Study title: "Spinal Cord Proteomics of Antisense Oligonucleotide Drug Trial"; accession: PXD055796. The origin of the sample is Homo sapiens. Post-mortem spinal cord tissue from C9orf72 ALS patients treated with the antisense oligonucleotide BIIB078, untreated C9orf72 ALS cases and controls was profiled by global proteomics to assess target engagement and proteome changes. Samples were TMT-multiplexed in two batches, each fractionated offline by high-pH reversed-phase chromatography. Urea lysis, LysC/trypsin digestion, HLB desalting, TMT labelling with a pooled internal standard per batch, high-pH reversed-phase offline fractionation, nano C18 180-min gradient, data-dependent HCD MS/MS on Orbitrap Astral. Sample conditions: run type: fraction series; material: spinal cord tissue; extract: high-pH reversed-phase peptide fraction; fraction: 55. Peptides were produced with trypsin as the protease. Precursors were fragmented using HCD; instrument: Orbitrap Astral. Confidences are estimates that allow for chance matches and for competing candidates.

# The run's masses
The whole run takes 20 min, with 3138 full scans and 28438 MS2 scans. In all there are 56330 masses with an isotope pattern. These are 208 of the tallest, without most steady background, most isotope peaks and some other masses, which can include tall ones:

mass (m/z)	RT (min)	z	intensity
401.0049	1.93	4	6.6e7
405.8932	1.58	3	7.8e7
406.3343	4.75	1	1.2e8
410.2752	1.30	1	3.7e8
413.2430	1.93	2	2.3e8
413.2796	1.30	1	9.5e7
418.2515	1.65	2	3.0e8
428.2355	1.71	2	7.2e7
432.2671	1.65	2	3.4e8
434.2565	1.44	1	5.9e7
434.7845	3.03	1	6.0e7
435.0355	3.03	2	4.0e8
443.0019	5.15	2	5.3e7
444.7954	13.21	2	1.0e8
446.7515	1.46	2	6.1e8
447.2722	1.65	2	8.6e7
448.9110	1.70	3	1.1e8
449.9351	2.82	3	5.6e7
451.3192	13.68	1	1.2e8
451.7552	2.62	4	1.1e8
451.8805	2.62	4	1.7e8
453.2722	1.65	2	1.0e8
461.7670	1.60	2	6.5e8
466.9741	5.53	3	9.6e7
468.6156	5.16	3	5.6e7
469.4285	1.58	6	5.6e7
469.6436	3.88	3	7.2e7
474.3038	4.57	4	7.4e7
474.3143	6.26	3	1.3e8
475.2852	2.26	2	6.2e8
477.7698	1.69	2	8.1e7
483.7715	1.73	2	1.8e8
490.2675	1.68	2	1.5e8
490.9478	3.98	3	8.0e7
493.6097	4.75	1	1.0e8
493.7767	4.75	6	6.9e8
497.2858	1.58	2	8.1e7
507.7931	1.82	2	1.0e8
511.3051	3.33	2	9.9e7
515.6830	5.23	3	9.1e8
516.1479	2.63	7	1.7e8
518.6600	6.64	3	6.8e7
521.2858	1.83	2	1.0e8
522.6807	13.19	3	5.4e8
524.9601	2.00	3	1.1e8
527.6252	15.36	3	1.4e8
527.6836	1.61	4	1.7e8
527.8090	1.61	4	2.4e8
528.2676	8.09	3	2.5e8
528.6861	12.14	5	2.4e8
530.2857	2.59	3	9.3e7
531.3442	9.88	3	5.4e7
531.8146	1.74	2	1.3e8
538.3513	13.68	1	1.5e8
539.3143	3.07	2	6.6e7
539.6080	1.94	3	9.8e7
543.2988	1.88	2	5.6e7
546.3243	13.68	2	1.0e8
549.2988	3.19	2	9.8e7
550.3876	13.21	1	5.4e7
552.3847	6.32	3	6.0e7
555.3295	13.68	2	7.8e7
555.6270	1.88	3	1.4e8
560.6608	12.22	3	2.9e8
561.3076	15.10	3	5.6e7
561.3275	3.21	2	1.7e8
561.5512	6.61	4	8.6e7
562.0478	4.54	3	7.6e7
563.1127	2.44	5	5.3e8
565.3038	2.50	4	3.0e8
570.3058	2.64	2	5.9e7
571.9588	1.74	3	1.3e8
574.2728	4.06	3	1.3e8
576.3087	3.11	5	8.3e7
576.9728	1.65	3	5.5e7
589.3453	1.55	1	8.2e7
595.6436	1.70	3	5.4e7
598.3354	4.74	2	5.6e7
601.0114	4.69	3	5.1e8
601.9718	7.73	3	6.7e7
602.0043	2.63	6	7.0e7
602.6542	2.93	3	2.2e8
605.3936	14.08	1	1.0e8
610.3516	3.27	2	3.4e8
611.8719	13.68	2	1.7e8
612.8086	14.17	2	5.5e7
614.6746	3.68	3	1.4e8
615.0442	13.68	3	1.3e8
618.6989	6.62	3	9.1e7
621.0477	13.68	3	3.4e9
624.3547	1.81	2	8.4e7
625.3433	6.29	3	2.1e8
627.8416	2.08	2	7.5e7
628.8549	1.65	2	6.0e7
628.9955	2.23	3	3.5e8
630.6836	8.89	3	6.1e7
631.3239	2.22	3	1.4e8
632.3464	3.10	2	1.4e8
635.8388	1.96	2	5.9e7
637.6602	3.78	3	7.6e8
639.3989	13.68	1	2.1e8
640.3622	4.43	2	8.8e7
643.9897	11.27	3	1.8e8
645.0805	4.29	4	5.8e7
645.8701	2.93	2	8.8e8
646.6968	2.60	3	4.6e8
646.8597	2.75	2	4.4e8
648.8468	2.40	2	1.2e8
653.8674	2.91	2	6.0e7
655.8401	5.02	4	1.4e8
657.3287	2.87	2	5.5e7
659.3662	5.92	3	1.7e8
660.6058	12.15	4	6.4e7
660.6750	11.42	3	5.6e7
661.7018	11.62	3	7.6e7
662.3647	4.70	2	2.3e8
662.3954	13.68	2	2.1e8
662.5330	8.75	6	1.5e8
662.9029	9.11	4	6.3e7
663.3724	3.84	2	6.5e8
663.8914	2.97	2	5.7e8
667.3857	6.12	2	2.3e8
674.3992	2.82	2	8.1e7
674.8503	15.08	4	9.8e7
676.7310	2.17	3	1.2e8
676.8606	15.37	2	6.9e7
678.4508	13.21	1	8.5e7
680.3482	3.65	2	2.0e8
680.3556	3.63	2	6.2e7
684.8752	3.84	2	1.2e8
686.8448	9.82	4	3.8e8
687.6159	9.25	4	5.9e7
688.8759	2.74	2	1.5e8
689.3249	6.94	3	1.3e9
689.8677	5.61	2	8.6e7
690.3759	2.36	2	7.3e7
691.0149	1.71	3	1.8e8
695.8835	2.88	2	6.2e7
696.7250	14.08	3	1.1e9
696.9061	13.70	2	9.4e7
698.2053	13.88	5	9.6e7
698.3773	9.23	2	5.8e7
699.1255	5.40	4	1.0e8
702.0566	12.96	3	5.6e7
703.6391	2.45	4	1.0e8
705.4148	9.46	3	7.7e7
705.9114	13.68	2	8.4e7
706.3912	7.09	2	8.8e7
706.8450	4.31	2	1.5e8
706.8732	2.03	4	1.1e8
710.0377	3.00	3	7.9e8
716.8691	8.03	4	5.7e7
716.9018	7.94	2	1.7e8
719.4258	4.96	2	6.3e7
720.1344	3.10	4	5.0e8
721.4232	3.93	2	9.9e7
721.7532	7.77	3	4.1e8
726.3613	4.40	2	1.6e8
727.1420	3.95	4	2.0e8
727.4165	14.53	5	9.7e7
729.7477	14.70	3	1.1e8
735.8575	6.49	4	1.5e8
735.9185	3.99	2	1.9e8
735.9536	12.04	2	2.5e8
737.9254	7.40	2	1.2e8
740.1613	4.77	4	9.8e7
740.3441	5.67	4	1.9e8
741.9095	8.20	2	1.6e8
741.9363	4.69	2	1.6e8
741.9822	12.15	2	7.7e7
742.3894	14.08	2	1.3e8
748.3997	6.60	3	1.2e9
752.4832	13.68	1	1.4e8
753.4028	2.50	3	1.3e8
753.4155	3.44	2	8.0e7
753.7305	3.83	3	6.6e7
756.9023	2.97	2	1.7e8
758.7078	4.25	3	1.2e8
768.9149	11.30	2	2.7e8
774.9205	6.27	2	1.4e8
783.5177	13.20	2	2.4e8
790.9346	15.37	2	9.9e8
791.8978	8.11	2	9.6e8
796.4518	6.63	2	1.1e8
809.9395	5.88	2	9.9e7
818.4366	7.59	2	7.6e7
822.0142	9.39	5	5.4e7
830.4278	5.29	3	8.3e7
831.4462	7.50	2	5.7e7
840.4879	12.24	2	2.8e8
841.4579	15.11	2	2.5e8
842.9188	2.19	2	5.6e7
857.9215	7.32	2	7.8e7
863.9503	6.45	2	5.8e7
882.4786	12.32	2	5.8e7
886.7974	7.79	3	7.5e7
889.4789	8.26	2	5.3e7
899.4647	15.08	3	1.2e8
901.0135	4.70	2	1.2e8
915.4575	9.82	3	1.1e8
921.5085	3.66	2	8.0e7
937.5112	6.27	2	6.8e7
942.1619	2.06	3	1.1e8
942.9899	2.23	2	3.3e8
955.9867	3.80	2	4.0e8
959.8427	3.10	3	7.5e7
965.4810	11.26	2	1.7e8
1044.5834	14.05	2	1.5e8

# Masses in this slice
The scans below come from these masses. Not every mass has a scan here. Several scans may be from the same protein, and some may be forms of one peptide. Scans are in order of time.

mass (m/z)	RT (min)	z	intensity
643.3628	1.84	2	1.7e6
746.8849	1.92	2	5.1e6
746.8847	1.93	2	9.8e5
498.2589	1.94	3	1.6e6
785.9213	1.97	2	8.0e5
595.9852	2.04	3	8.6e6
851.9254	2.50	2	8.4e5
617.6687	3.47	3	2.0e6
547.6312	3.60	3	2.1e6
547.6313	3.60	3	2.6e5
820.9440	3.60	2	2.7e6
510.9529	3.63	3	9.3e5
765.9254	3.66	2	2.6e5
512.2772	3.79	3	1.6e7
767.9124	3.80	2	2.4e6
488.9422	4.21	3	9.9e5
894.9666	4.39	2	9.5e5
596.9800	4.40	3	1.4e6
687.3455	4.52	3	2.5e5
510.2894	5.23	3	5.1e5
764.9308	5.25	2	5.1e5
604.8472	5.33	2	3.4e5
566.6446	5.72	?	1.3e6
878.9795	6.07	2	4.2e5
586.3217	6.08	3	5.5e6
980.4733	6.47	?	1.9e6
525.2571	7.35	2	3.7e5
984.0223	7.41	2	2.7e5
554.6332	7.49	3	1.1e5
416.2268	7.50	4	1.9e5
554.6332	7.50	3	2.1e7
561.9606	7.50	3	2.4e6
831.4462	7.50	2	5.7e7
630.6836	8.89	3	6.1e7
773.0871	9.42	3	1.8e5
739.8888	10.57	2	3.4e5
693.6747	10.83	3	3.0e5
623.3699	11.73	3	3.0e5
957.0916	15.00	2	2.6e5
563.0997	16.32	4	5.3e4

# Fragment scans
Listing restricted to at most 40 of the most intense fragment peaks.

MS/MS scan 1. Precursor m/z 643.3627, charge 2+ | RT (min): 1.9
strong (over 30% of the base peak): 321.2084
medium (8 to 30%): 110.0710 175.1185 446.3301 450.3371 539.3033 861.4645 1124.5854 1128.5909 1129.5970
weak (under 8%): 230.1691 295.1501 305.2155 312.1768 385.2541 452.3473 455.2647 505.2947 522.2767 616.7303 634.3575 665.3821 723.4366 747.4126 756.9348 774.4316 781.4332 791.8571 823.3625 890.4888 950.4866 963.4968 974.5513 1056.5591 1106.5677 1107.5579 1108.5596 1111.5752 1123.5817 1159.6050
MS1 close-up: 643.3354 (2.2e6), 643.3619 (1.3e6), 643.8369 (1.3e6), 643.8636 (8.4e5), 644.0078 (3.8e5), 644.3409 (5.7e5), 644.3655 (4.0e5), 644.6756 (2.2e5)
Peptide: (+304.21)-AEIENLHR (very high, 99%)
Source protein: Myelin-oligodendrocyte glycoprotein (MOG, Q16653)
Peaks accounted for: 175.1185 y1, 312.1768 y2, 539.3033 y4, 781.4332 y6, 505.2947 b2, 747.4126 b4, 861.4645 b5, 974.5513 b6, 295.1501 y2-NH3, 522.2767 y4-NH3, 634.3575 precursor-H2O^2, 110.0710 Imm-H, 305.2155 intact tag

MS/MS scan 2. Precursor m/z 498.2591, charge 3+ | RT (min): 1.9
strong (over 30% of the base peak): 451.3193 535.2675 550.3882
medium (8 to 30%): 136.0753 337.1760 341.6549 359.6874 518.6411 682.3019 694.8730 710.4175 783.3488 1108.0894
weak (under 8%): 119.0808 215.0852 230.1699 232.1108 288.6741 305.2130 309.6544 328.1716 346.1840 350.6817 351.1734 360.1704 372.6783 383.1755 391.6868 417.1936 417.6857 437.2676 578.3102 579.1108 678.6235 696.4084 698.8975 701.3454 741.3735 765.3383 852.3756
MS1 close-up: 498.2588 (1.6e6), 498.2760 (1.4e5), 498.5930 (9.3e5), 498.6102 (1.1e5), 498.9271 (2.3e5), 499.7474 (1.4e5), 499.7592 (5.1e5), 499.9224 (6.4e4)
Peptide: (+304.21)-DDM(+15.99)TC(+57.02)VK(+304.21) (very high, 99%)
Source protein: 4-trimethylaminobutyraldehyde dehydrogenase (ALDH9A1, P49189)
Peaks accounted for: 451.3193 y1, 550.3882 y2, 710.4175 y3, 535.2675 b2, 682.3019 b3, 783.3488 b4, 765.3383 b4-H2O, 305.2130 intact tag

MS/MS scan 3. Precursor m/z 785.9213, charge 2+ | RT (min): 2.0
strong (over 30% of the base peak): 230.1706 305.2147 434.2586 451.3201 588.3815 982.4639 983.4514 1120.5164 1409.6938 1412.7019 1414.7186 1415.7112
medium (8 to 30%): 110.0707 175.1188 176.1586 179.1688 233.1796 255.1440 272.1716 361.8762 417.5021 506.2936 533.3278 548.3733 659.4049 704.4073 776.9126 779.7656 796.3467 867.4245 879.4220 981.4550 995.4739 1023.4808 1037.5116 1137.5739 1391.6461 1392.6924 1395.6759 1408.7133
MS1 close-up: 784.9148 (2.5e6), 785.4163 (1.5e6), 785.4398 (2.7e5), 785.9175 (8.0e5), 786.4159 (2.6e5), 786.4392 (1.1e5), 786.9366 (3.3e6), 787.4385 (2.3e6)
Peptide: (+304.21)-EC(+57.02)SDVQPK(+304.21) (very high, 98%)
Source protein: NADH dehydrogenase [ubiquinone] 1 alpha subcomplex subunit 2 (NDUFA2, O43678)
Peaks accounted for: 451.3201 y1, 548.3733 y2, 1137.5739 y7, 434.2586 b1, 796.3467 b4, 1023.4808 b6, 1120.5164 b7, 659.4049 y3-NH3, 995.4739 a6, 776.9126 precursor-H2O^2, 305.2147 intact tag

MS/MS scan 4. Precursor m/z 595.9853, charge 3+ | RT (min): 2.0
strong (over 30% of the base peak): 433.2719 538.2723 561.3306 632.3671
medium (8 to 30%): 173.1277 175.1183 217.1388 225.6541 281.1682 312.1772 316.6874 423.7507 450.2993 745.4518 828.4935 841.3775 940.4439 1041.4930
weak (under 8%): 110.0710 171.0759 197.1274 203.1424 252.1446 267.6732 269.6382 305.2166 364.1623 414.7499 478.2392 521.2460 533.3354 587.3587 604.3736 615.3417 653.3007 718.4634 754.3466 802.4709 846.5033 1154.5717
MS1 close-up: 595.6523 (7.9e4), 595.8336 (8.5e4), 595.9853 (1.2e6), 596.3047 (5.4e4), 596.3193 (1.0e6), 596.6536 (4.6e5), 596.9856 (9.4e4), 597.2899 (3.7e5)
Peptide: (+304.21)-QQALTVSTDPEHR (very high, 99%)
Source protein: Coatomer subunit beta' (COPB2, P35606)
Peaks accounted for: 175.1183 y1, 312.1772 y2, 538.2723 y4, 269.6382 y4^2, 653.3007 y5, 754.3466 y6, 841.3775 y7, 940.4439 y8, 1041.4930 y9, 521.2460 y9^2, 1154.5717 y10, 433.2719 b1, 561.3306 b2, 632.3671 b3, 745.4518 b4, 846.5033 b5, 615.3417 b3-NH3, 828.4935 b5-H2O, 533.3354 a2, 604.3736 a3, 364.1623 internal-PEH, 110.0710 Imm-H

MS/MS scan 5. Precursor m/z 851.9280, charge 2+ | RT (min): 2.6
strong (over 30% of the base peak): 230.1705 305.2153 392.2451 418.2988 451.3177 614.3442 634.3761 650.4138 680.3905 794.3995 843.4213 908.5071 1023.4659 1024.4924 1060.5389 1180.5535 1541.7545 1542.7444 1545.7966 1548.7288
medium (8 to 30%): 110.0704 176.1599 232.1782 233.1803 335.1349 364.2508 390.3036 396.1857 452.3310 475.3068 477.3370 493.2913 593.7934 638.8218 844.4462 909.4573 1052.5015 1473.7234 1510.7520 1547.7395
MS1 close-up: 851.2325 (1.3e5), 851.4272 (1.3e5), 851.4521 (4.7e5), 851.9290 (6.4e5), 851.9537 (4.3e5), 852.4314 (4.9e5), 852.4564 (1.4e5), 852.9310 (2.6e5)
Peptide: (+304.21)-STWDNDNDK(+304.21) (very high, 99%)
Source protein: Fibrinogen gamma chain (FGG, P02679)
Peaks accounted for: 451.3177 y1, 680.3905 y3, 909.4573 y5, 1024.4924 y6, 392.2451 b1, 493.2913 b2, 794.3995 b4, 1023.4659 b6, 364.2508 a1, 843.4213 precursor-NH3^2, 305.2153 intact tag

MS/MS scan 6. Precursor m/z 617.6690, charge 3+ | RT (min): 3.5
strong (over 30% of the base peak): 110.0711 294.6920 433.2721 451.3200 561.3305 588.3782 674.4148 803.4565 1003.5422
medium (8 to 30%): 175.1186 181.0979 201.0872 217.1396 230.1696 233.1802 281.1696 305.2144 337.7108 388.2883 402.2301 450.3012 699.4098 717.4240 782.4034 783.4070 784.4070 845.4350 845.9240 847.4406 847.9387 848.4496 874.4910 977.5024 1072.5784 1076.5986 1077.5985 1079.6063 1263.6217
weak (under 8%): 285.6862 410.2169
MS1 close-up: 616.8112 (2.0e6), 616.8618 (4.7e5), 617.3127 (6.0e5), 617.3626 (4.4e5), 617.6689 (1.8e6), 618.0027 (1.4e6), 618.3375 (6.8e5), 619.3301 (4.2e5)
Peptide: (+304.21)-QQLEAEMEHK(+304.21) (very high, 99%)
Source protein: Calmodulin-regulated spectrin-associated protein 2 (CAMSAP2, Q08AD1)
Peaks accounted for: 451.3200 y1, 588.3782 y2, 294.6920 y2^2, 717.4240 y3, 977.5024 y5, 433.2721 b1, 561.3305 b2, 674.4148 b3, 803.4565 b4, 874.4910 b5, 1003.5422 b6, 1263.6217 b8, 699.4098 y3-H2O, 201.0872 internal-EA, 110.0711 Imm-H, 305.2144 intact tag

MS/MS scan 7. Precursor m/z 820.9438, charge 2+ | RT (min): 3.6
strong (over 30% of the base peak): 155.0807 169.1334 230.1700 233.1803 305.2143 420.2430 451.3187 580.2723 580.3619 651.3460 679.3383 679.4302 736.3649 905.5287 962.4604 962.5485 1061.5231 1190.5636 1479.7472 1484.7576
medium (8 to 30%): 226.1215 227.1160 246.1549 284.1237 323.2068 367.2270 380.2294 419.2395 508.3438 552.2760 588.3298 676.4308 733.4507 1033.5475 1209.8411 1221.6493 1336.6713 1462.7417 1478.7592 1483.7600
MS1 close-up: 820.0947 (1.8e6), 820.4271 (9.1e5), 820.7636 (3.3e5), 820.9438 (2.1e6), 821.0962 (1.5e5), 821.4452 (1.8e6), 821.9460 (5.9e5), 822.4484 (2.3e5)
Peptide: (+304.21)-DC(+57.02)VGPEVEK(+304.21) (very high, 99%)
Source protein: Phosphoglycerate kinase 1 (PGK1, P00558)
Peaks accounted for: 451.3187 y1, 580.3619 y2, 679.4302 y3, 905.5287 y5, 962.5485 y6, 1221.6493 y8, 420.2430 b1, 580.2723 b2, 679.3383 b3, 736.3649 b4, 962.4604 b6, 1061.5231 b7, 1190.5636 b8, 552.2760 a2, 651.3460 a3, 155.0807 internal-GP, 284.1237 internal-GPE, 305.2143 intact tag

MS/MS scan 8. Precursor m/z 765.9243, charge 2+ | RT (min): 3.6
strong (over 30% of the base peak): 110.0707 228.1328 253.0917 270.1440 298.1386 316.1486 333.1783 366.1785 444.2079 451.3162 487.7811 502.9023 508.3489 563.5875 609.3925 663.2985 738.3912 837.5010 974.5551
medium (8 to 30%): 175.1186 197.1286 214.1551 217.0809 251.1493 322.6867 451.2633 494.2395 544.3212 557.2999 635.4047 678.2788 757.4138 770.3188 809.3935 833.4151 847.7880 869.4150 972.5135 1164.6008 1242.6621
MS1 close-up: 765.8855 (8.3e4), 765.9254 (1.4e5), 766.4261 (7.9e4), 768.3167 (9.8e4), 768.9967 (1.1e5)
Peptide: DTVQIHDITGK(+304.21) (very high, 99%)
Source protein: Fibrinogen gamma chain (FGG, P02679)
Peaks accounted for: 451.3162 y1, 508.3489 y2, 609.3925 y3, 837.5010 y5, 974.5551 y6, 487.7811 y6^2, 544.3212 y7^2, 217.0809 b2, 316.1486 b3, 444.2079 b4, 557.2999 b5, 809.3935 b7, 298.1386 b3-H2O, 757.4138 precursor-NH3^2, 228.1328 internal-VQ, 251.1493 internal-IH, 253.0917 internal-HD, 366.1785 internal-IHD, 110.0707 Imm-H

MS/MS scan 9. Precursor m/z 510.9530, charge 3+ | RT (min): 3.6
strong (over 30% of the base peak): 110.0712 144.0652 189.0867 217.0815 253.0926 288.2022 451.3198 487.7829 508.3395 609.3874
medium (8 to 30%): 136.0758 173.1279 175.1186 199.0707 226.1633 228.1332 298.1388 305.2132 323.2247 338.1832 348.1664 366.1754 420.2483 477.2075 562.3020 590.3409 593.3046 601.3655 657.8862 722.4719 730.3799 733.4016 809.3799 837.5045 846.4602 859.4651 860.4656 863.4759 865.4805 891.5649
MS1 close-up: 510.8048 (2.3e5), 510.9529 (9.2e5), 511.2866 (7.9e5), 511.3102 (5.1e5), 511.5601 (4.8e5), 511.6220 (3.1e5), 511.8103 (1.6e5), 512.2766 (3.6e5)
The same neutral mass as scan 8, in a different charge state and at about the same time. Recurring here: scan 8's b2, b7, y1, y2, y3, y5 and y6^2.
Peptide: DTVQIHDITGK(+304.21) (very high, 99%)
Source protein: Fibrinogen gamma chain (FGG, P02679)
Peaks accounted for: 451.3198 y1, 226.1633 y1^2, 508.3395 y2, 609.3874 y3, 722.4719 y4, 837.5045 y5, 487.7829 y6^2, 657.8862 y9^2, 217.0815 b2, 809.3799 b7, 199.0707 b2-H2O, 298.1388 b3-H2O, 189.0867 a2, 228.1332 internal-VQ, 253.0926 internal-HD, 366.1754 internal-IHD, 110.0712 Imm-H, 305.2132 intact tag

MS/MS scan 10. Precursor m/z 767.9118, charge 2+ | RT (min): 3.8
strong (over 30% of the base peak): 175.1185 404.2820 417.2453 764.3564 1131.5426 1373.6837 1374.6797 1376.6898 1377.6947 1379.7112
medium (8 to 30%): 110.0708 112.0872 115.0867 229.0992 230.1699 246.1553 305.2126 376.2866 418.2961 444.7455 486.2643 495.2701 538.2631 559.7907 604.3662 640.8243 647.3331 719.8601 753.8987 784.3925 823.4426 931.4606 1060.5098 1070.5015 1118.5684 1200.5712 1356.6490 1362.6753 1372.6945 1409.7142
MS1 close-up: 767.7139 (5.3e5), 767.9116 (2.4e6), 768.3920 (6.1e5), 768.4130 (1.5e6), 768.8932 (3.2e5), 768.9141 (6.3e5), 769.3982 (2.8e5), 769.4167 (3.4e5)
Peptide: (+304.21)-VAEFHTELER (very high, 99%)
Source protein: 26S proteasome non-ATPase regulatory subunit 8 (PSMD8, P48556)
Peaks accounted for: 175.1185 y1, 417.2453 y3, 647.3331 y5, 784.3925 y6, 931.4606 y7, 1060.5098 y8, 1131.5426 y9, 404.2820 b1, 604.3662 b3, 444.7455 b5^2, 495.2701 b6^2, 1118.5684 b7, 559.7907 b7^2, 486.2643 b6-H2O^2, 376.2866 a1, 110.0708 Imm-H, 112.0872 Imm-R-NH3, 305.2126 intact tag

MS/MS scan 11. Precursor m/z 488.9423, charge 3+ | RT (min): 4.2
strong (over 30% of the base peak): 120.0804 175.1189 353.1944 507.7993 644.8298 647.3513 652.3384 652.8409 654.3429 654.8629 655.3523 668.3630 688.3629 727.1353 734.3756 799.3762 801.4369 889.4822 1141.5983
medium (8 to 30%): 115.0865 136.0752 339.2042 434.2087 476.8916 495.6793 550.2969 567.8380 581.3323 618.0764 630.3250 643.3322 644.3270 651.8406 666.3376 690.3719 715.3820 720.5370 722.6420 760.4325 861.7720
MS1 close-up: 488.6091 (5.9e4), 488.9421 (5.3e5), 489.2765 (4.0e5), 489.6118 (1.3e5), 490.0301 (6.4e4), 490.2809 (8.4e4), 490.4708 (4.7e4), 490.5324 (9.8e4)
Peptide: (+304.21)-RDELPVFER (very high, 99%)
Source protein: tRNA pseudouridine synthase-like 1 (PUSL1, Q8N0Z8)
Peaks accounted for: 175.1189 y1, 550.2969 y4, 647.3513 y5, 760.4325 y6, 889.4822 y7, 353.1944 b3^2, 507.7993 b6^2, 581.3323 b7^2, 434.2087 y3-NH3, 630.3250 y5-NH3, 688.3629 b3-NH3, 801.4369 b4-NH3, 120.0804 Imm-F

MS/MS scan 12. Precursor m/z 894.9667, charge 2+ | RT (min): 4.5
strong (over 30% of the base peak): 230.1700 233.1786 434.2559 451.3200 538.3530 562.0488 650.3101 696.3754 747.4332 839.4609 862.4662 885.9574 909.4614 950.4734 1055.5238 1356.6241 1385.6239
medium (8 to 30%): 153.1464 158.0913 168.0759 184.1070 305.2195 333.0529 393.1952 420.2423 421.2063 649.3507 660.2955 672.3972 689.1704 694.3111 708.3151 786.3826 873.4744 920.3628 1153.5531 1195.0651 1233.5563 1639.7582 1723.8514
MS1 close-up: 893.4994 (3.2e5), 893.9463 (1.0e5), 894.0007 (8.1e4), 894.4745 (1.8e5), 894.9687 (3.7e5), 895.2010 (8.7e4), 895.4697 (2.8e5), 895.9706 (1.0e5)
Peptide: (+304.21)-EVNSTDWDSK(+304.21) (very high, 99%)
Source protein: Charged multivesicular body protein 7 (CHMP7, Q8WUX9)
Peaks accounted for: 451.3200 y1, 538.3530 y2, 839.4609 y4, 1055.5238 y6, 434.2559 b1, 950.4734 b6, 1233.5563 b8-H2O, 885.9574 precursor-H2O^2

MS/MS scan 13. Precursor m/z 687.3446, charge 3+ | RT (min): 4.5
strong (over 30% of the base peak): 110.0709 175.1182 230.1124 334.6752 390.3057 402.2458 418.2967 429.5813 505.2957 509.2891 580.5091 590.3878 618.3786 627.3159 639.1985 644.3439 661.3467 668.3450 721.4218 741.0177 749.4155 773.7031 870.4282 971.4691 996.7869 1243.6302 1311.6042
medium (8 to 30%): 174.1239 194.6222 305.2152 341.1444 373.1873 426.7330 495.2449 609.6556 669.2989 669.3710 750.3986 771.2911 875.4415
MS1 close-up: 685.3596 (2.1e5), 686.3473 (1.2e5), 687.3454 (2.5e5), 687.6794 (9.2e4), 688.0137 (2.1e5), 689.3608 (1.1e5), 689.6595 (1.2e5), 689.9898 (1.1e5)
Peptide: (+304.21)-AELMPDQTAMHEVQR (very high, 99%)
Source protein: DmX-like protein 2 (DMXL2, Q8TDJ6)
Peaks accounted for: 175.1182 y1, 402.2458 y3, 668.3450 y5, 334.6752 y5^2, 870.4282 y7, 971.4691 y8, 1311.6042 y11, 505.2957 b2, 618.3786 b3, 749.4155 b4, 1243.6302 b9-H2O, 590.3878 a3, 721.4218 a4, 230.1124 internal-QT, 341.1444 internal-PDQ, 110.0709 Imm-H, 305.2152 intact tag

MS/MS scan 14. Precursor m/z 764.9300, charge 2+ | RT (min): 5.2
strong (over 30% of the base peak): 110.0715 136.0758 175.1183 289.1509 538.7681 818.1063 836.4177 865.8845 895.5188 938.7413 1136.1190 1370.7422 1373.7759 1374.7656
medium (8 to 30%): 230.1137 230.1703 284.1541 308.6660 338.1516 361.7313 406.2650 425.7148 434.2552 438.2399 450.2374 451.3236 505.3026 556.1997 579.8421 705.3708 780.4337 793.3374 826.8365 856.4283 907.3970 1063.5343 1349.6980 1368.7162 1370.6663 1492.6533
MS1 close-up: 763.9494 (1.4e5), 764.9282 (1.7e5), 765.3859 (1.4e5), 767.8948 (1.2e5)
Peptide: (+304.21)-EEAAMELK(+304.21) (very high, 98%)
Source protein: Myelin-oligodendrocyte glycoprotein (MOG, Q16653)
Peaks accounted for: 451.3236 y1, 895.5188 y5, 434.2552 b1, 705.3708 b4, 836.4177 b5, 406.2650 a1

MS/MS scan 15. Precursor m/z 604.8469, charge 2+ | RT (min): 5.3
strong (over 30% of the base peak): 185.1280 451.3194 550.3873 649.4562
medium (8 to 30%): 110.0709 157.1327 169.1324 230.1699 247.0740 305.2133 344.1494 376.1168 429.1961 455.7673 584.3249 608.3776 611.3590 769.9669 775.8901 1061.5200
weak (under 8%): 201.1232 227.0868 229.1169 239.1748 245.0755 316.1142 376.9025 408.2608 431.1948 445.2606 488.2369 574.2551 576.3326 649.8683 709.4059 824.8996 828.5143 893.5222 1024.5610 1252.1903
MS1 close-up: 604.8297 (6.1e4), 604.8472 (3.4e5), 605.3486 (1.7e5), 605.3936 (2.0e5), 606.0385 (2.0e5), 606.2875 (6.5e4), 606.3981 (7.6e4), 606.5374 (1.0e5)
Peptide: ALMDEVVK(+304.21) (very high, 99%)
Source protein: Phosphoglycerate kinase 1 (PGK1, P00558)
Peaks accounted for: 451.3194 y1, 550.3873 y2, 649.4562 y3, 893.5222 y5, 1024.5610 y6, 185.1280 b2, 431.1948 b4, 157.1327 a2, 201.1232 internal-EV-CO, 229.1169 internal-EV, 245.0755 internal-DE, 247.0740 internal-MD, 376.1168 internal-MDE, 305.2133 intact tag

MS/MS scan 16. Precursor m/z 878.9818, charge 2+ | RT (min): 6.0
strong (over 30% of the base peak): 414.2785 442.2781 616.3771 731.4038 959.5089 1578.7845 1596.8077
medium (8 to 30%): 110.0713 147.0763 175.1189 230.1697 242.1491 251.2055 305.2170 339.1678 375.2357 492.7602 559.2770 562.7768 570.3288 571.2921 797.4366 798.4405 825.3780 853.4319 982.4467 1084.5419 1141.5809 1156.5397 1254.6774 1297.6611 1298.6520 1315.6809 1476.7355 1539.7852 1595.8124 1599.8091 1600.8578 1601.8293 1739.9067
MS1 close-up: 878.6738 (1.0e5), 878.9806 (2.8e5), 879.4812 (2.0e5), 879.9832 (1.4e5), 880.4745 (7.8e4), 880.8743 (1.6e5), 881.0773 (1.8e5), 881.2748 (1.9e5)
Peptide: (+304.21)-HQLDIDDLQSIR (very high, 99%)
Source protein: Carbonyl reductase [NADPH] 1 (CBR1, P16152) (or a close relative)
Peaks accounted for: 175.1189 y1, 375.2357 y3, 616.3771 y5, 731.4038 y6, 959.5089 y8, 1315.6809 y11, 442.2781 b1, 570.3288 b2, 798.4405 b4, 1141.5809 b7, 571.2921 b7^2, 1254.6774 b8, 1297.6611 y11-H2O, 1298.6520 y11-NH3, 562.7768 b7-NH3^2, 414.2785 a1, 242.1491 internal-QL, 110.0713 Imm-H

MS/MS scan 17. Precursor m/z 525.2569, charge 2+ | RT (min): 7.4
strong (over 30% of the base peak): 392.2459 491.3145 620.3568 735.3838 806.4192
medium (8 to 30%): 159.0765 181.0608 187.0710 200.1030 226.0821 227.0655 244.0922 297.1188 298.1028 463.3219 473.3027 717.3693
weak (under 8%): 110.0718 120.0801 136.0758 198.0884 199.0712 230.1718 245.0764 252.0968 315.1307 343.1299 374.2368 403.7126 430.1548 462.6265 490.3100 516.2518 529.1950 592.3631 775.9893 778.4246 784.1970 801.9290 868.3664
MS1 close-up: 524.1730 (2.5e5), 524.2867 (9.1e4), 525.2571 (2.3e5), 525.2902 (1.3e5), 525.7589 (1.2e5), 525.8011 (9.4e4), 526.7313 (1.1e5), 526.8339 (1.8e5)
Peptide: unidentified

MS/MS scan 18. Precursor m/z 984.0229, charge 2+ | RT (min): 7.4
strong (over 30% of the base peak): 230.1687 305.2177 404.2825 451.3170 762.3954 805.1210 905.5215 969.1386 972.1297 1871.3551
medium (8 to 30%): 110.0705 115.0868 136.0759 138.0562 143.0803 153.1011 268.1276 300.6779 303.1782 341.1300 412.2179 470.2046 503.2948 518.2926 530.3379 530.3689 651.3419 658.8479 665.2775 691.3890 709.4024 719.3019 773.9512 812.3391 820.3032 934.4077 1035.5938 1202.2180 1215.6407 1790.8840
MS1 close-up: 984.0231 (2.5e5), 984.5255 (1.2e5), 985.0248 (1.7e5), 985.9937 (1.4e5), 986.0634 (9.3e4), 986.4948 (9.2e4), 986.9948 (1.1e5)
Peptide: (+304.21)-VGGEDWNPVEEK(+304.21) (moderate, 70%) / other (very low, 30%)
Source protein: Secretogranin-2 (SCG2, P13521), if the peptide is right
Peaks accounted for: 451.3170 y1, 709.4024 y3, 905.5215 y5, 404.2825 b1, 762.3954 b5, 691.3890 y3-H2O

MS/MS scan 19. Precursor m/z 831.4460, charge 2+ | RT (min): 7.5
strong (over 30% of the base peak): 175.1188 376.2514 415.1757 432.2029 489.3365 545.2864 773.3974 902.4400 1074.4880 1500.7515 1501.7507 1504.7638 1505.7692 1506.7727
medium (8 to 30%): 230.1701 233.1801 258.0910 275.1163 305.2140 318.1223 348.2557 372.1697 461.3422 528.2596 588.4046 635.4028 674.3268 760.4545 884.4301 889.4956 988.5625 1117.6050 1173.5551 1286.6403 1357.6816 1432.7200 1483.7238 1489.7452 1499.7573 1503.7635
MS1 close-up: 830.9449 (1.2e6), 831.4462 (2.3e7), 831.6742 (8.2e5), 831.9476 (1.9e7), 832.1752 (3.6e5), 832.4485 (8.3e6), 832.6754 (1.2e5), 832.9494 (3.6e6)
Peptide: (+304.21)-ALVGDEVELPC(+57.02)R (very high, 99%)
Source protein: Myelin-oligodendrocyte glycoprotein (MOG, Q16653)
Peaks accounted for: 175.1188 y1, 432.2029 y3, 545.2864 y4, 674.3268 y5, 773.3974 y6, 902.4400 y7, 1074.4880 y9, 1173.5551 y10, 1286.6403 y11, 376.2514 b1, 489.3365 b2, 588.4046 b3, 760.4545 b5, 889.4956 b6, 988.5625 b7, 1117.6050 b8, 318.1223 y2-NH3, 415.1757 y3-NH3, 528.2596 y4-NH3, 884.4301 y7-H2O, 348.2557 a1, 461.3422 a2, 258.0910 internal-PC(+57.02), 305.2140 intact tag

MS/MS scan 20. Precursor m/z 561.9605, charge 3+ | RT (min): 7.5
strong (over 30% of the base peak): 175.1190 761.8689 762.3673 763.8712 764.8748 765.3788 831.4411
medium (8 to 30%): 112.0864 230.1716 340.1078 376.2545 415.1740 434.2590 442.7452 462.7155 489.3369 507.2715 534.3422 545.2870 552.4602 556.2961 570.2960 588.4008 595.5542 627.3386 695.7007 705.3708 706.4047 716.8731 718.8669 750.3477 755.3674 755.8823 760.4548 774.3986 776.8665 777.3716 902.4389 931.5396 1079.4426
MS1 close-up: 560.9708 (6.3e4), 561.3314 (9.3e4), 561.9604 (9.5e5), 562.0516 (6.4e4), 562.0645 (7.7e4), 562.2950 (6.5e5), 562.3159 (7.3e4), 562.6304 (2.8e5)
Against scan 19, the neutral mass is about 21.98 Da heavier. Recurring here: that scan's b1, b2, b3, b5, y1 and y4.
Peptide: (+304.21)-ALVGDEVELPC(+57.02)R with a sodium ion in place of a proton (+21.982 Da) (unlocalised) (high, 90%)
Source protein: Myelin-oligodendrocyte glycoprotein (MOG, Q16653)
Peaks accounted for: 175.1190 y1, 545.2870 y4, 462.7155 y7^2, 376.2545 b1, 489.3369 b2, 588.4008 b3, 760.4548 b5, 415.1740 y3-NH3, 777.3716 y6-H2O, 1079.4426 y9-NH3, 112.0864 Imm-R-NH3

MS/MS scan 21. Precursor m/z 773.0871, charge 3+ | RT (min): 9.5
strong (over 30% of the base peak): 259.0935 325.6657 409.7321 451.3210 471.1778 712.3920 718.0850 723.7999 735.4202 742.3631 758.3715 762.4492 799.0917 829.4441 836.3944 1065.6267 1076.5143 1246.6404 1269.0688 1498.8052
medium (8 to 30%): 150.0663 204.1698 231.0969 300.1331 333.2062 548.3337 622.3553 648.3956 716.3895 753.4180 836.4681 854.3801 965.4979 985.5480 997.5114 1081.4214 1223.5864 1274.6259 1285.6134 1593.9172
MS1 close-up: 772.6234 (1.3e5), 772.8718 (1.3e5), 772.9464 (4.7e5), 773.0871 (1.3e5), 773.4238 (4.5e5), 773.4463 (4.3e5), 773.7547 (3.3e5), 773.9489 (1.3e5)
Peptide: (+304.21)-SETITEEELVGLM(+15.99)NK(+304.21) (high, 90%)
Source protein: Carbonyl reductase [NADPH] 1 (CBR1, P16152)
Peaks accounted for: 451.3210 y1, 712.3920 y3, 735.4202 b4, 836.4681 b5, 965.4979 b6, 1223.5864 b8, 548.3337 y2-NH3, 648.3956 y3-CH4SO

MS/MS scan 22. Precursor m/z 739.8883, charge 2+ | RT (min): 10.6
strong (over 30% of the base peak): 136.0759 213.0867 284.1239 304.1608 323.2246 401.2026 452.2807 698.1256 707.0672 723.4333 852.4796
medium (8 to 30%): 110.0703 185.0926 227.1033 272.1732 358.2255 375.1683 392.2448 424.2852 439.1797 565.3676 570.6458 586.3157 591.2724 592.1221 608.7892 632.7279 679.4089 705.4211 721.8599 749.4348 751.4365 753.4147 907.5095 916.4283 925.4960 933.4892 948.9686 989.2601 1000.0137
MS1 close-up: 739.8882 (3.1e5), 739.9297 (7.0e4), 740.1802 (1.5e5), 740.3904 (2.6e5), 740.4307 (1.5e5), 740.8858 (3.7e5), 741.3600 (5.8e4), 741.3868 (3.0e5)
Peptide: (+304.21)-FLGTEPEPDAV (very high, 99%)
Source protein: Thiosulfate sulfurtransferase (TST, Q16762)
Peaks accounted for: 401.2026 y4, 452.2807 b1, 565.3676 b2, 723.4333 b4, 852.4796 b5, 705.4211 b4-H2O, 424.2852 a1, 284.1239 internal-PDA, 439.1797 internal-PEPD

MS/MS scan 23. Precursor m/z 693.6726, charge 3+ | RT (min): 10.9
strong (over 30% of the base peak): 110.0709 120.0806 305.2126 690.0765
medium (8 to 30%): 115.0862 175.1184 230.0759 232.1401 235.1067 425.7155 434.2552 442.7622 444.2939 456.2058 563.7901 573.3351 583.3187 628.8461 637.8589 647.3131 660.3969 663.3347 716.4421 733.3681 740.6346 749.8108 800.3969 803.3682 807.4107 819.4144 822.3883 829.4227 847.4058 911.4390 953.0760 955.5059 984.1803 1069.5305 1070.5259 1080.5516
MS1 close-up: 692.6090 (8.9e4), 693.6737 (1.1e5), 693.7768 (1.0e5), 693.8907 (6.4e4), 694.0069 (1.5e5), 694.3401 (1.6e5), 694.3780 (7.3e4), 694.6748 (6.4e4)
Peptide: (+304.21)-EM(+15.99)TDGGVDFSFEVIGR (high, 90%)
Source protein: All-trans-retinol dehydrogenase [NAD(+)] ADH1B (ADH1B, P00325) (or a close relative)
Peaks accounted for: 175.1184 y1, 232.1401 y2, 444.2939 y4, 573.3351 y5, 1069.5305 y9, 434.2552 b1, 733.3681 b4-CH4SO, 847.4058 b6-CH4SO, 230.0759 internal-DGG, 120.0806 Imm-F, 305.2126 intact tag

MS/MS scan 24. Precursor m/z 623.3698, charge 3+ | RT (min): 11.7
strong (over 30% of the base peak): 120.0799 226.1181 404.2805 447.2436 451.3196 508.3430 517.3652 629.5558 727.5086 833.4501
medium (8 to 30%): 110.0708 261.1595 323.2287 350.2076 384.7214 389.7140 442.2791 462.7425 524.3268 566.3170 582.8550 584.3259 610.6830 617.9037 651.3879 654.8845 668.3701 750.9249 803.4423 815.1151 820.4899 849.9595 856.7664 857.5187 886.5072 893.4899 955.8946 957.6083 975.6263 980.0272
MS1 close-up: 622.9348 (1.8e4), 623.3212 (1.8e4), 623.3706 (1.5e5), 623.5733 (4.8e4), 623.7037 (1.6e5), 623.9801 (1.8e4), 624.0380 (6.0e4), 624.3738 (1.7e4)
Peptide: (+304.21)-VIPLFTPQC(+57.02)GK(+304.21) (very high, 99%)
Source protein: All-trans-retinol dehydrogenase [NAD(+)] ADH1B (ADH1B, P00325) (or a close relative)
Peaks accounted for: 451.3196 y1, 508.3430 y2, 668.3701 y3, 893.4899 y5, 447.2436 y5^2, 404.2805 b1, 517.3652 b2, 727.5086 b4, 975.6263 b6, 957.6083 b6-H2O, 226.1181 internal-PQ, 261.1595 internal-LF, 120.0799 Imm-F

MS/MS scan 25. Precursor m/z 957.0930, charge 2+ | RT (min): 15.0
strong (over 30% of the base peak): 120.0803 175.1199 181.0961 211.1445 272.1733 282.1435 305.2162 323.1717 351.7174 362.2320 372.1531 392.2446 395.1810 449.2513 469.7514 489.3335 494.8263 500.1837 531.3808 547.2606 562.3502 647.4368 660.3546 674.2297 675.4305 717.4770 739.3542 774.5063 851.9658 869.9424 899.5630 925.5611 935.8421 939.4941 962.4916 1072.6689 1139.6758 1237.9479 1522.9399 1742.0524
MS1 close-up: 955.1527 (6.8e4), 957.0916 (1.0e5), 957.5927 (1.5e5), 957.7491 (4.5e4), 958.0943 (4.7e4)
Peptide: (+304.21)-SGLLVLTTPLASLAPR (high, 90%)
Source protein: Bifunctional coenzyme A synthase (COASY, Q13057)
Peaks accounted for: 175.1199 y1, 272.1733 y2, 925.5611 y9, 1139.6758 y11, 392.2446 b1, 562.3502 b3, 675.4305 b4, 774.5063 b5, 647.4368 a4, 305.2162 intact tag

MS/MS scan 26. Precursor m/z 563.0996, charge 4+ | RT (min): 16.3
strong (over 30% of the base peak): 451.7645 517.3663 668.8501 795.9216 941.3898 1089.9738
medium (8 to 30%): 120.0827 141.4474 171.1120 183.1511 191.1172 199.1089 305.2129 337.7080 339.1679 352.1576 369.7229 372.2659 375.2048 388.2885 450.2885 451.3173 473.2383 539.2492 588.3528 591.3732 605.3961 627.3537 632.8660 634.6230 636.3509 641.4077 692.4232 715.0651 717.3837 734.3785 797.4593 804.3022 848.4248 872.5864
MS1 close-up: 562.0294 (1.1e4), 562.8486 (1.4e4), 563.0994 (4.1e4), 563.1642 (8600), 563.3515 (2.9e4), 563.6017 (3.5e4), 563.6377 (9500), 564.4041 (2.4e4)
Peptide: (+304.21)-LVLLELNFLPTTGT(-18.01)K(+304.21) (very low, 35%) / other (moderate, 65%)
Source protein: 26S proteasome non-ATPase regulatory subunit 8 (PSMD8, P48556), if the peptide is right
Peaks accounted for: 451.3173 y1, 591.3732 y3, 692.4232 y4, 632.8660 y9^2, 517.3663 b2, 872.5864 b5, 337.7080 y4-H2O^2, 375.2048 internal-LNF, 120.0827 Imm-F, 305.2129 intact tag

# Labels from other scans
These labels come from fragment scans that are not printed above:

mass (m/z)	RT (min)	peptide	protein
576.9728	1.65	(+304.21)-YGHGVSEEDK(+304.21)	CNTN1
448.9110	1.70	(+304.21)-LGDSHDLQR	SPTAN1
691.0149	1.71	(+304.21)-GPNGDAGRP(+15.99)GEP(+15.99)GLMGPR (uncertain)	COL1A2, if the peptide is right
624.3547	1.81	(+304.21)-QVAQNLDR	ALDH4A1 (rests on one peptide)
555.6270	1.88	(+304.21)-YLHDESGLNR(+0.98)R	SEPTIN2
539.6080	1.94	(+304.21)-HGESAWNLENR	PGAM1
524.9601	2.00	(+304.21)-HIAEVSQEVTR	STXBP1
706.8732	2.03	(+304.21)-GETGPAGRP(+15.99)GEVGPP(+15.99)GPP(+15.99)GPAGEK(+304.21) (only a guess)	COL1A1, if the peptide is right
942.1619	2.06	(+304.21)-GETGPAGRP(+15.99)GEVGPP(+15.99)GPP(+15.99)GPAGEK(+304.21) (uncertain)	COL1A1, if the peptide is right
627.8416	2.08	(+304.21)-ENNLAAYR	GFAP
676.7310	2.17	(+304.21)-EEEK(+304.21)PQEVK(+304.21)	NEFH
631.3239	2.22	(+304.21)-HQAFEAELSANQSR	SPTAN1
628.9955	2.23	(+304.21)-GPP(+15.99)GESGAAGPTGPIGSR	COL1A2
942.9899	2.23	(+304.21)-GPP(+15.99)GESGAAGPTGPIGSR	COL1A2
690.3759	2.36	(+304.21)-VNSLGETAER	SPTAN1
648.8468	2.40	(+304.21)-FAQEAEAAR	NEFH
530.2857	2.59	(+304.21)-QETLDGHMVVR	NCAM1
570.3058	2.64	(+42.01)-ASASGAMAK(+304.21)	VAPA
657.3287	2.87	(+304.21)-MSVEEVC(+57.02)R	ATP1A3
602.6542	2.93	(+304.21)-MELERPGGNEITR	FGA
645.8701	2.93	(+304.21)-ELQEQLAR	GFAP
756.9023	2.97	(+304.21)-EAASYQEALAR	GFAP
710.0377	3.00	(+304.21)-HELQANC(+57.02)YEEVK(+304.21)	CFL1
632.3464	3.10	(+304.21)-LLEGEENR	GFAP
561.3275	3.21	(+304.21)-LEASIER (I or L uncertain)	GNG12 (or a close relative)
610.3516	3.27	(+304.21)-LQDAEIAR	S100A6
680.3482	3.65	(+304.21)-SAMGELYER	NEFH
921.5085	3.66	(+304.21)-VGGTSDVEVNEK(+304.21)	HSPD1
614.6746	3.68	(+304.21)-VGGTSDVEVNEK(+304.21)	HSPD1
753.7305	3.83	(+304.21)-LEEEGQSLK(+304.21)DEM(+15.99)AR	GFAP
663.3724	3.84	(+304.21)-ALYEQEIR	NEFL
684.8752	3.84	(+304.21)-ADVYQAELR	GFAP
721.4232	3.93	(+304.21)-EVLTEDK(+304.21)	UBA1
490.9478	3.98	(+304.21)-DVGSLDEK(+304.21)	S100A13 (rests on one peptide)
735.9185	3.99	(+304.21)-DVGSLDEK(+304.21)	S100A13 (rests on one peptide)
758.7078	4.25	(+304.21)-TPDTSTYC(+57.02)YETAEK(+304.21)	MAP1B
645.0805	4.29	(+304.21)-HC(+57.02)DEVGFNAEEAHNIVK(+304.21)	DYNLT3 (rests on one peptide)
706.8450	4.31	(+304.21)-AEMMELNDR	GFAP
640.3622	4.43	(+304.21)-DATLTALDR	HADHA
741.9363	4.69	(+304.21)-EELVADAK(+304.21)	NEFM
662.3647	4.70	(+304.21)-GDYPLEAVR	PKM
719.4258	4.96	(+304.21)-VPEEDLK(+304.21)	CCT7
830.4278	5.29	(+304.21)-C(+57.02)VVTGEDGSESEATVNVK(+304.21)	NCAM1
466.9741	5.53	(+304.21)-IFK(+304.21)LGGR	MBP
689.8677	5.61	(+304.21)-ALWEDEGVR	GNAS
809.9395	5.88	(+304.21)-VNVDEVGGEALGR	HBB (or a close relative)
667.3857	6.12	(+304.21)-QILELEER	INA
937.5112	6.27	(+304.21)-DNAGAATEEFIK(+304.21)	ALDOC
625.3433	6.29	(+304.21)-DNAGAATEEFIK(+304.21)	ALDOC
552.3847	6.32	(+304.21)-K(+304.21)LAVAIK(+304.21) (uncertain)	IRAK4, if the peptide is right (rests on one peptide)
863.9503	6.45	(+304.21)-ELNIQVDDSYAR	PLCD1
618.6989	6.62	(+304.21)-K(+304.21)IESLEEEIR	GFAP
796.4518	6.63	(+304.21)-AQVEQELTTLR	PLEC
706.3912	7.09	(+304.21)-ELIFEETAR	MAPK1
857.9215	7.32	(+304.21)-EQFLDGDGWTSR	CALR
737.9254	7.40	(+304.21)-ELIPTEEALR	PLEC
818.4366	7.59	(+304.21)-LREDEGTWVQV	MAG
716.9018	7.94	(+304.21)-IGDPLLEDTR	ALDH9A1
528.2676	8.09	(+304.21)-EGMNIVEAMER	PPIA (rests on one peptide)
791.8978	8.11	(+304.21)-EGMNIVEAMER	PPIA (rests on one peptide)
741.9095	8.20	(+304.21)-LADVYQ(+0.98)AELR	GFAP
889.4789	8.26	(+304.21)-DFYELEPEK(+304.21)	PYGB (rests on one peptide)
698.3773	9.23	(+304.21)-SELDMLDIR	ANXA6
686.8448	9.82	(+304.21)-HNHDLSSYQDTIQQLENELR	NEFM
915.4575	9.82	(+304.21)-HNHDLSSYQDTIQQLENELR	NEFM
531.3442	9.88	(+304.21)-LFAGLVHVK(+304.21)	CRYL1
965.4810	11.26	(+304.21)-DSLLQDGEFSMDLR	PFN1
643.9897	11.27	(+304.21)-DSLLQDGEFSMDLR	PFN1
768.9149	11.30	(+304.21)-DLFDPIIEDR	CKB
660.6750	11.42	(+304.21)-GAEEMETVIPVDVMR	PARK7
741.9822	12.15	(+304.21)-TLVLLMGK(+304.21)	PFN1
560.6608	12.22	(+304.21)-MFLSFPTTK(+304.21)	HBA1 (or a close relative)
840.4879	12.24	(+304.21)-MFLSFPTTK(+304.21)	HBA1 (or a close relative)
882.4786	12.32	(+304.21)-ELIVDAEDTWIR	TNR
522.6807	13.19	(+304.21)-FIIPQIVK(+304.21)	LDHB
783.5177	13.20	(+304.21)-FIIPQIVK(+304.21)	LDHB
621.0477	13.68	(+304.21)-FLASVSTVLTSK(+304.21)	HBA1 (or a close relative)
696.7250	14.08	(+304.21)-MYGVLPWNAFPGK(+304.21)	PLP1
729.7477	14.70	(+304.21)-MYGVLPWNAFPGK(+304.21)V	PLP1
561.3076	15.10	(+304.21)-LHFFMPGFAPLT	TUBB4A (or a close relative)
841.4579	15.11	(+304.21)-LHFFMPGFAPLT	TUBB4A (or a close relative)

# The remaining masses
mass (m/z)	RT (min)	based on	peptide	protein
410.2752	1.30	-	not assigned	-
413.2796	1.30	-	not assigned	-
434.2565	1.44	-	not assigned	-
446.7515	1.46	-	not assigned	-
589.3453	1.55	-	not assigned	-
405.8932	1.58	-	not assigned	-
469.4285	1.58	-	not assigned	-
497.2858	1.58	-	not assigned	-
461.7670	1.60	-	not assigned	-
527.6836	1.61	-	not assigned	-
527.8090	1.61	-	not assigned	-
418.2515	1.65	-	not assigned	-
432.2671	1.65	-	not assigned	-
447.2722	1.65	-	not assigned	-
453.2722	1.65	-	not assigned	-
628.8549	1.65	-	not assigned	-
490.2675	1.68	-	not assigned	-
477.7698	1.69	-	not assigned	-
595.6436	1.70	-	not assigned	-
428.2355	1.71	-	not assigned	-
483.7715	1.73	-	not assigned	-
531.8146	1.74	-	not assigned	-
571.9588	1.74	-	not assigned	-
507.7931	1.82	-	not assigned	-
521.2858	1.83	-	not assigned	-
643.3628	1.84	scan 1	(+304.21)-AEIENLHR	MOG
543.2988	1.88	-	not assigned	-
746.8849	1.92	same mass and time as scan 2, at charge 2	(+304.21)-DDM(+15.99)TC(+57.02)VK(+304.21)	ALDH9A1
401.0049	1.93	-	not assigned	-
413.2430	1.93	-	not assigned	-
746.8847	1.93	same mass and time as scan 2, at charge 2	(+304.21)-DDM(+15.99)TC(+57.02)VK(+304.21)	ALDH9A1
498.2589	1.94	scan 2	(+304.21)-DDM(+15.99)TC(+57.02)VK(+304.21)	ALDH9A1
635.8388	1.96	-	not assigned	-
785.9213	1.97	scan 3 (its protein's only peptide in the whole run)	(+304.21)-EC(+57.02)SDVQPK(+304.21)	NDUFA2 (rests on one peptide)
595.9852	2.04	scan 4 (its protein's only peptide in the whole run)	(+304.21)-QQALTVSTDPEHR	COPB2 (rests on one peptide)
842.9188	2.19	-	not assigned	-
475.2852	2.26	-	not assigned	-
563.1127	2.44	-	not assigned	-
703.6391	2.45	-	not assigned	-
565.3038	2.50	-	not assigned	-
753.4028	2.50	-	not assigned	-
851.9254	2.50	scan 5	(+304.21)-STWDNDNDK(+304.21)	FGG
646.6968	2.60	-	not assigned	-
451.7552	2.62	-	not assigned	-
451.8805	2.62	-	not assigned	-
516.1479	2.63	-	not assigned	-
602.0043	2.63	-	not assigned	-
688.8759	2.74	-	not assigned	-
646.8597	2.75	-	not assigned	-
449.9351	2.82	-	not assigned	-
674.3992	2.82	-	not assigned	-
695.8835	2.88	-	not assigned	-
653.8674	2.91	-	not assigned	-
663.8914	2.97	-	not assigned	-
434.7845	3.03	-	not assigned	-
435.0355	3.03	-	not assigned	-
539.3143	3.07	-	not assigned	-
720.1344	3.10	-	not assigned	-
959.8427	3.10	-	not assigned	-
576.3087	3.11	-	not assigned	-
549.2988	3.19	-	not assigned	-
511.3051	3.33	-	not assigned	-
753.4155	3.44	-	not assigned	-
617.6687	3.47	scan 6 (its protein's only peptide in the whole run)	(+304.21)-QQLEAEMEHK(+304.21)	CAMSAP2 (rests on one peptide)
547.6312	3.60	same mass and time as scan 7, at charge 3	(+304.21)-DC(+57.02)VGPEVEK(+304.21)	PGK1
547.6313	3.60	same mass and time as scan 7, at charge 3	(+304.21)-DC(+57.02)VGPEVEK(+304.21)	PGK1
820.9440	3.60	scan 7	(+304.21)-DC(+57.02)VGPEVEK(+304.21)	PGK1
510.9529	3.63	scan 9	DTVQIHDITGK(+304.21)	FGG
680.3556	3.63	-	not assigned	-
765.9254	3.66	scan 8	DTVQIHDITGK(+304.21)	FGG
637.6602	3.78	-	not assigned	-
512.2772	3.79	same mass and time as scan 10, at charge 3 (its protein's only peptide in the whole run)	(+304.21)-VAEFHTELER	PSMD8 (rests on one peptide)
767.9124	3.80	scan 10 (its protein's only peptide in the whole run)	(+304.21)-VAEFHTELER	PSMD8 (rests on one peptide)
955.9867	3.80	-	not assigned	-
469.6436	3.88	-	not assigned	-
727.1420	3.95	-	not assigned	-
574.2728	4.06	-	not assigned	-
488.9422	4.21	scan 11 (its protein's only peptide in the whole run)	(+304.21)-RDELPVFER	PUSL1 (rests on one peptide)
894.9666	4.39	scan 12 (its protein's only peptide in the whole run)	(+304.21)-EVNSTDWDSK(+304.21)	CHMP7 (rests on one peptide)
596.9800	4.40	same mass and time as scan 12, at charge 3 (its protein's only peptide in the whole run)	(+304.21)-EVNSTDWDSK(+304.21)	CHMP7 (rests on one peptide)
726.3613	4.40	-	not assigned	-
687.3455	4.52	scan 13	(+304.21)-AELMPDQTAMHEVQR	DMXL2
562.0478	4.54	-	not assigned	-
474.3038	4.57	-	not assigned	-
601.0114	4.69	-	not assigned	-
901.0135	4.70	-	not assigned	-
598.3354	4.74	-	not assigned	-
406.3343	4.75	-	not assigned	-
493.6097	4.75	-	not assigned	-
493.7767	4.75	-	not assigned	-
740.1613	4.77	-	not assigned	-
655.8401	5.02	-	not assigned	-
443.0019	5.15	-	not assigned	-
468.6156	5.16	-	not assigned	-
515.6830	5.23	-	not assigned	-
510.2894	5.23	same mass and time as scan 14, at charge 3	(+304.21)-EEAAMELK(+304.21)	MOG
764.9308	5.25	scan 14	(+304.21)-EEAAMELK(+304.21)	MOG
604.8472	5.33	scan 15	ALMDEVVK(+304.21)	PGK1
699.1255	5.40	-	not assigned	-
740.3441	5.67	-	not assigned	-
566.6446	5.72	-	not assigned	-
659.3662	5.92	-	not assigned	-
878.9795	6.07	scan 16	(+304.21)-HQLDIDDLQSIR	CBR1 (or a close relative)
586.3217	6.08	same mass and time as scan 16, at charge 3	(+304.21)-HQLDIDDLQSIR	CBR1 (or a close relative)
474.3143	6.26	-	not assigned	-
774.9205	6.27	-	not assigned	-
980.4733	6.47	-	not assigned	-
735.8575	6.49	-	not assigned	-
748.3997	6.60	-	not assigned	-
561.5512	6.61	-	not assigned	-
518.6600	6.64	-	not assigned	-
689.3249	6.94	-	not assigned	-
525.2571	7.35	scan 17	not assigned	-
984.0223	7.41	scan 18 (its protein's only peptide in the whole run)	(+304.21)-VGGEDWNPVEEK(+304.21) (uncertain)	SCG2, if the peptide is right (rests on one peptide)
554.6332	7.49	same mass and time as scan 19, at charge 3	(+304.21)-ALVGDEVELPC(+57.02)R	MOG
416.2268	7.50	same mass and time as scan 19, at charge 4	(+304.21)-ALVGDEVELPC(+57.02)R	MOG
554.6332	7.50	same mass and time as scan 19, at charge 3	(+304.21)-ALVGDEVELPC(+57.02)R	MOG
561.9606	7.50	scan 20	(+304.21)-ALVGDEVELPC(+57.02)R with a sodium ion in place of a proton (+21.982 Da); the site is not settled	MOG
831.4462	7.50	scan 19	(+304.21)-ALVGDEVELPC(+57.02)R	MOG
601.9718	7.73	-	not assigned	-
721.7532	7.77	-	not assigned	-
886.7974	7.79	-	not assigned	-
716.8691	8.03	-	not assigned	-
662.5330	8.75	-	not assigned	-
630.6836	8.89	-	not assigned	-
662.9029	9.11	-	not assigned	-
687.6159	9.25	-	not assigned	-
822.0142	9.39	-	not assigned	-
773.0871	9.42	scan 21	(+304.21)-SETITEEELVGLM(+15.99)NK(+304.21)	CBR1
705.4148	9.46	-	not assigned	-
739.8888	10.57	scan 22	(+304.21)-FLGTEPEPDAV	TST
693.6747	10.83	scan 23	(+304.21)-EM(+15.99)TDGGVDFSFEVIGR	ADH1B (or a close relative)
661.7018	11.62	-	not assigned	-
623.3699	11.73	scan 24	(+304.21)-VIPLFTPQC(+57.02)GK(+304.21)	ADH1B (or a close relative)
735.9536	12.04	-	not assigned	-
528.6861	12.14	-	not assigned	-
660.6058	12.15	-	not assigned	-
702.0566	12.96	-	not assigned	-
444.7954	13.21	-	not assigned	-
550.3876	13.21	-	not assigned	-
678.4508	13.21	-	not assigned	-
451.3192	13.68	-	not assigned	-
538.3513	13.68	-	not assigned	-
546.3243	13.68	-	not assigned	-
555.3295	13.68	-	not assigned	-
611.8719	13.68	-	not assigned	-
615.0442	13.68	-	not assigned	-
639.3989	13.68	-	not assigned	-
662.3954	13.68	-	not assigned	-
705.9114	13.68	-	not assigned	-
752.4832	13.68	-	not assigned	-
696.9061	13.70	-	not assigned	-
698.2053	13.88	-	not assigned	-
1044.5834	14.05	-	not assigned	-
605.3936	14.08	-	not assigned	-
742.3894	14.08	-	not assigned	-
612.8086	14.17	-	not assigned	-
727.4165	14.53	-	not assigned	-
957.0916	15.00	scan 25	(+304.21)-SGLLVLTTPLASLAPR	COASY
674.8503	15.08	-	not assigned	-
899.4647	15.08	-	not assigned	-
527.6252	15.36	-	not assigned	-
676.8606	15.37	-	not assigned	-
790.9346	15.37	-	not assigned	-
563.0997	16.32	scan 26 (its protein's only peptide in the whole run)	(+304.21)-LVLLELNFLPTTGT(-18.01)K(+304.21) (only a guess)	PSMD8, if the peptide is right (rests on one peptide)

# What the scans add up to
- Scans 1, 14, 19 and 20: 3 peptides of Myelin-oligodendrocyte glycoprotein (MOG, Q16653). These scans cover residues 43-54, 136-143 and 188-195 of its 247 residues.
- Scans 5, 8 and 9: 2 peptides of Fibrinogen gamma chain (FGG, P02679). These scans cover residues 167-177 and 339-347 of its 453 residues.
- Scans 7 and 15: 2 peptides of Phosphoglycerate kinase 1 (PGK1, P00558). These scans cover residues 98-106 and 354-361 of its 417 residues.
- Scans 16 and 21: 2 peptides of Carbonyl reductase [NADPH] 1 (CBR1, P16152). These scans cover residues 60-71 and 160-174 of its 277 residues. 1 of the peptides could also come from a close relative.
- Scans 23 and 24: 2 peptides of All-trans-retinol dehydrogenase [NAD(+)] ADH1B (ADH1B, P00325). These scans cover residues 90-100 and 257-272 of its 375 residues. Each could also come from a close relative.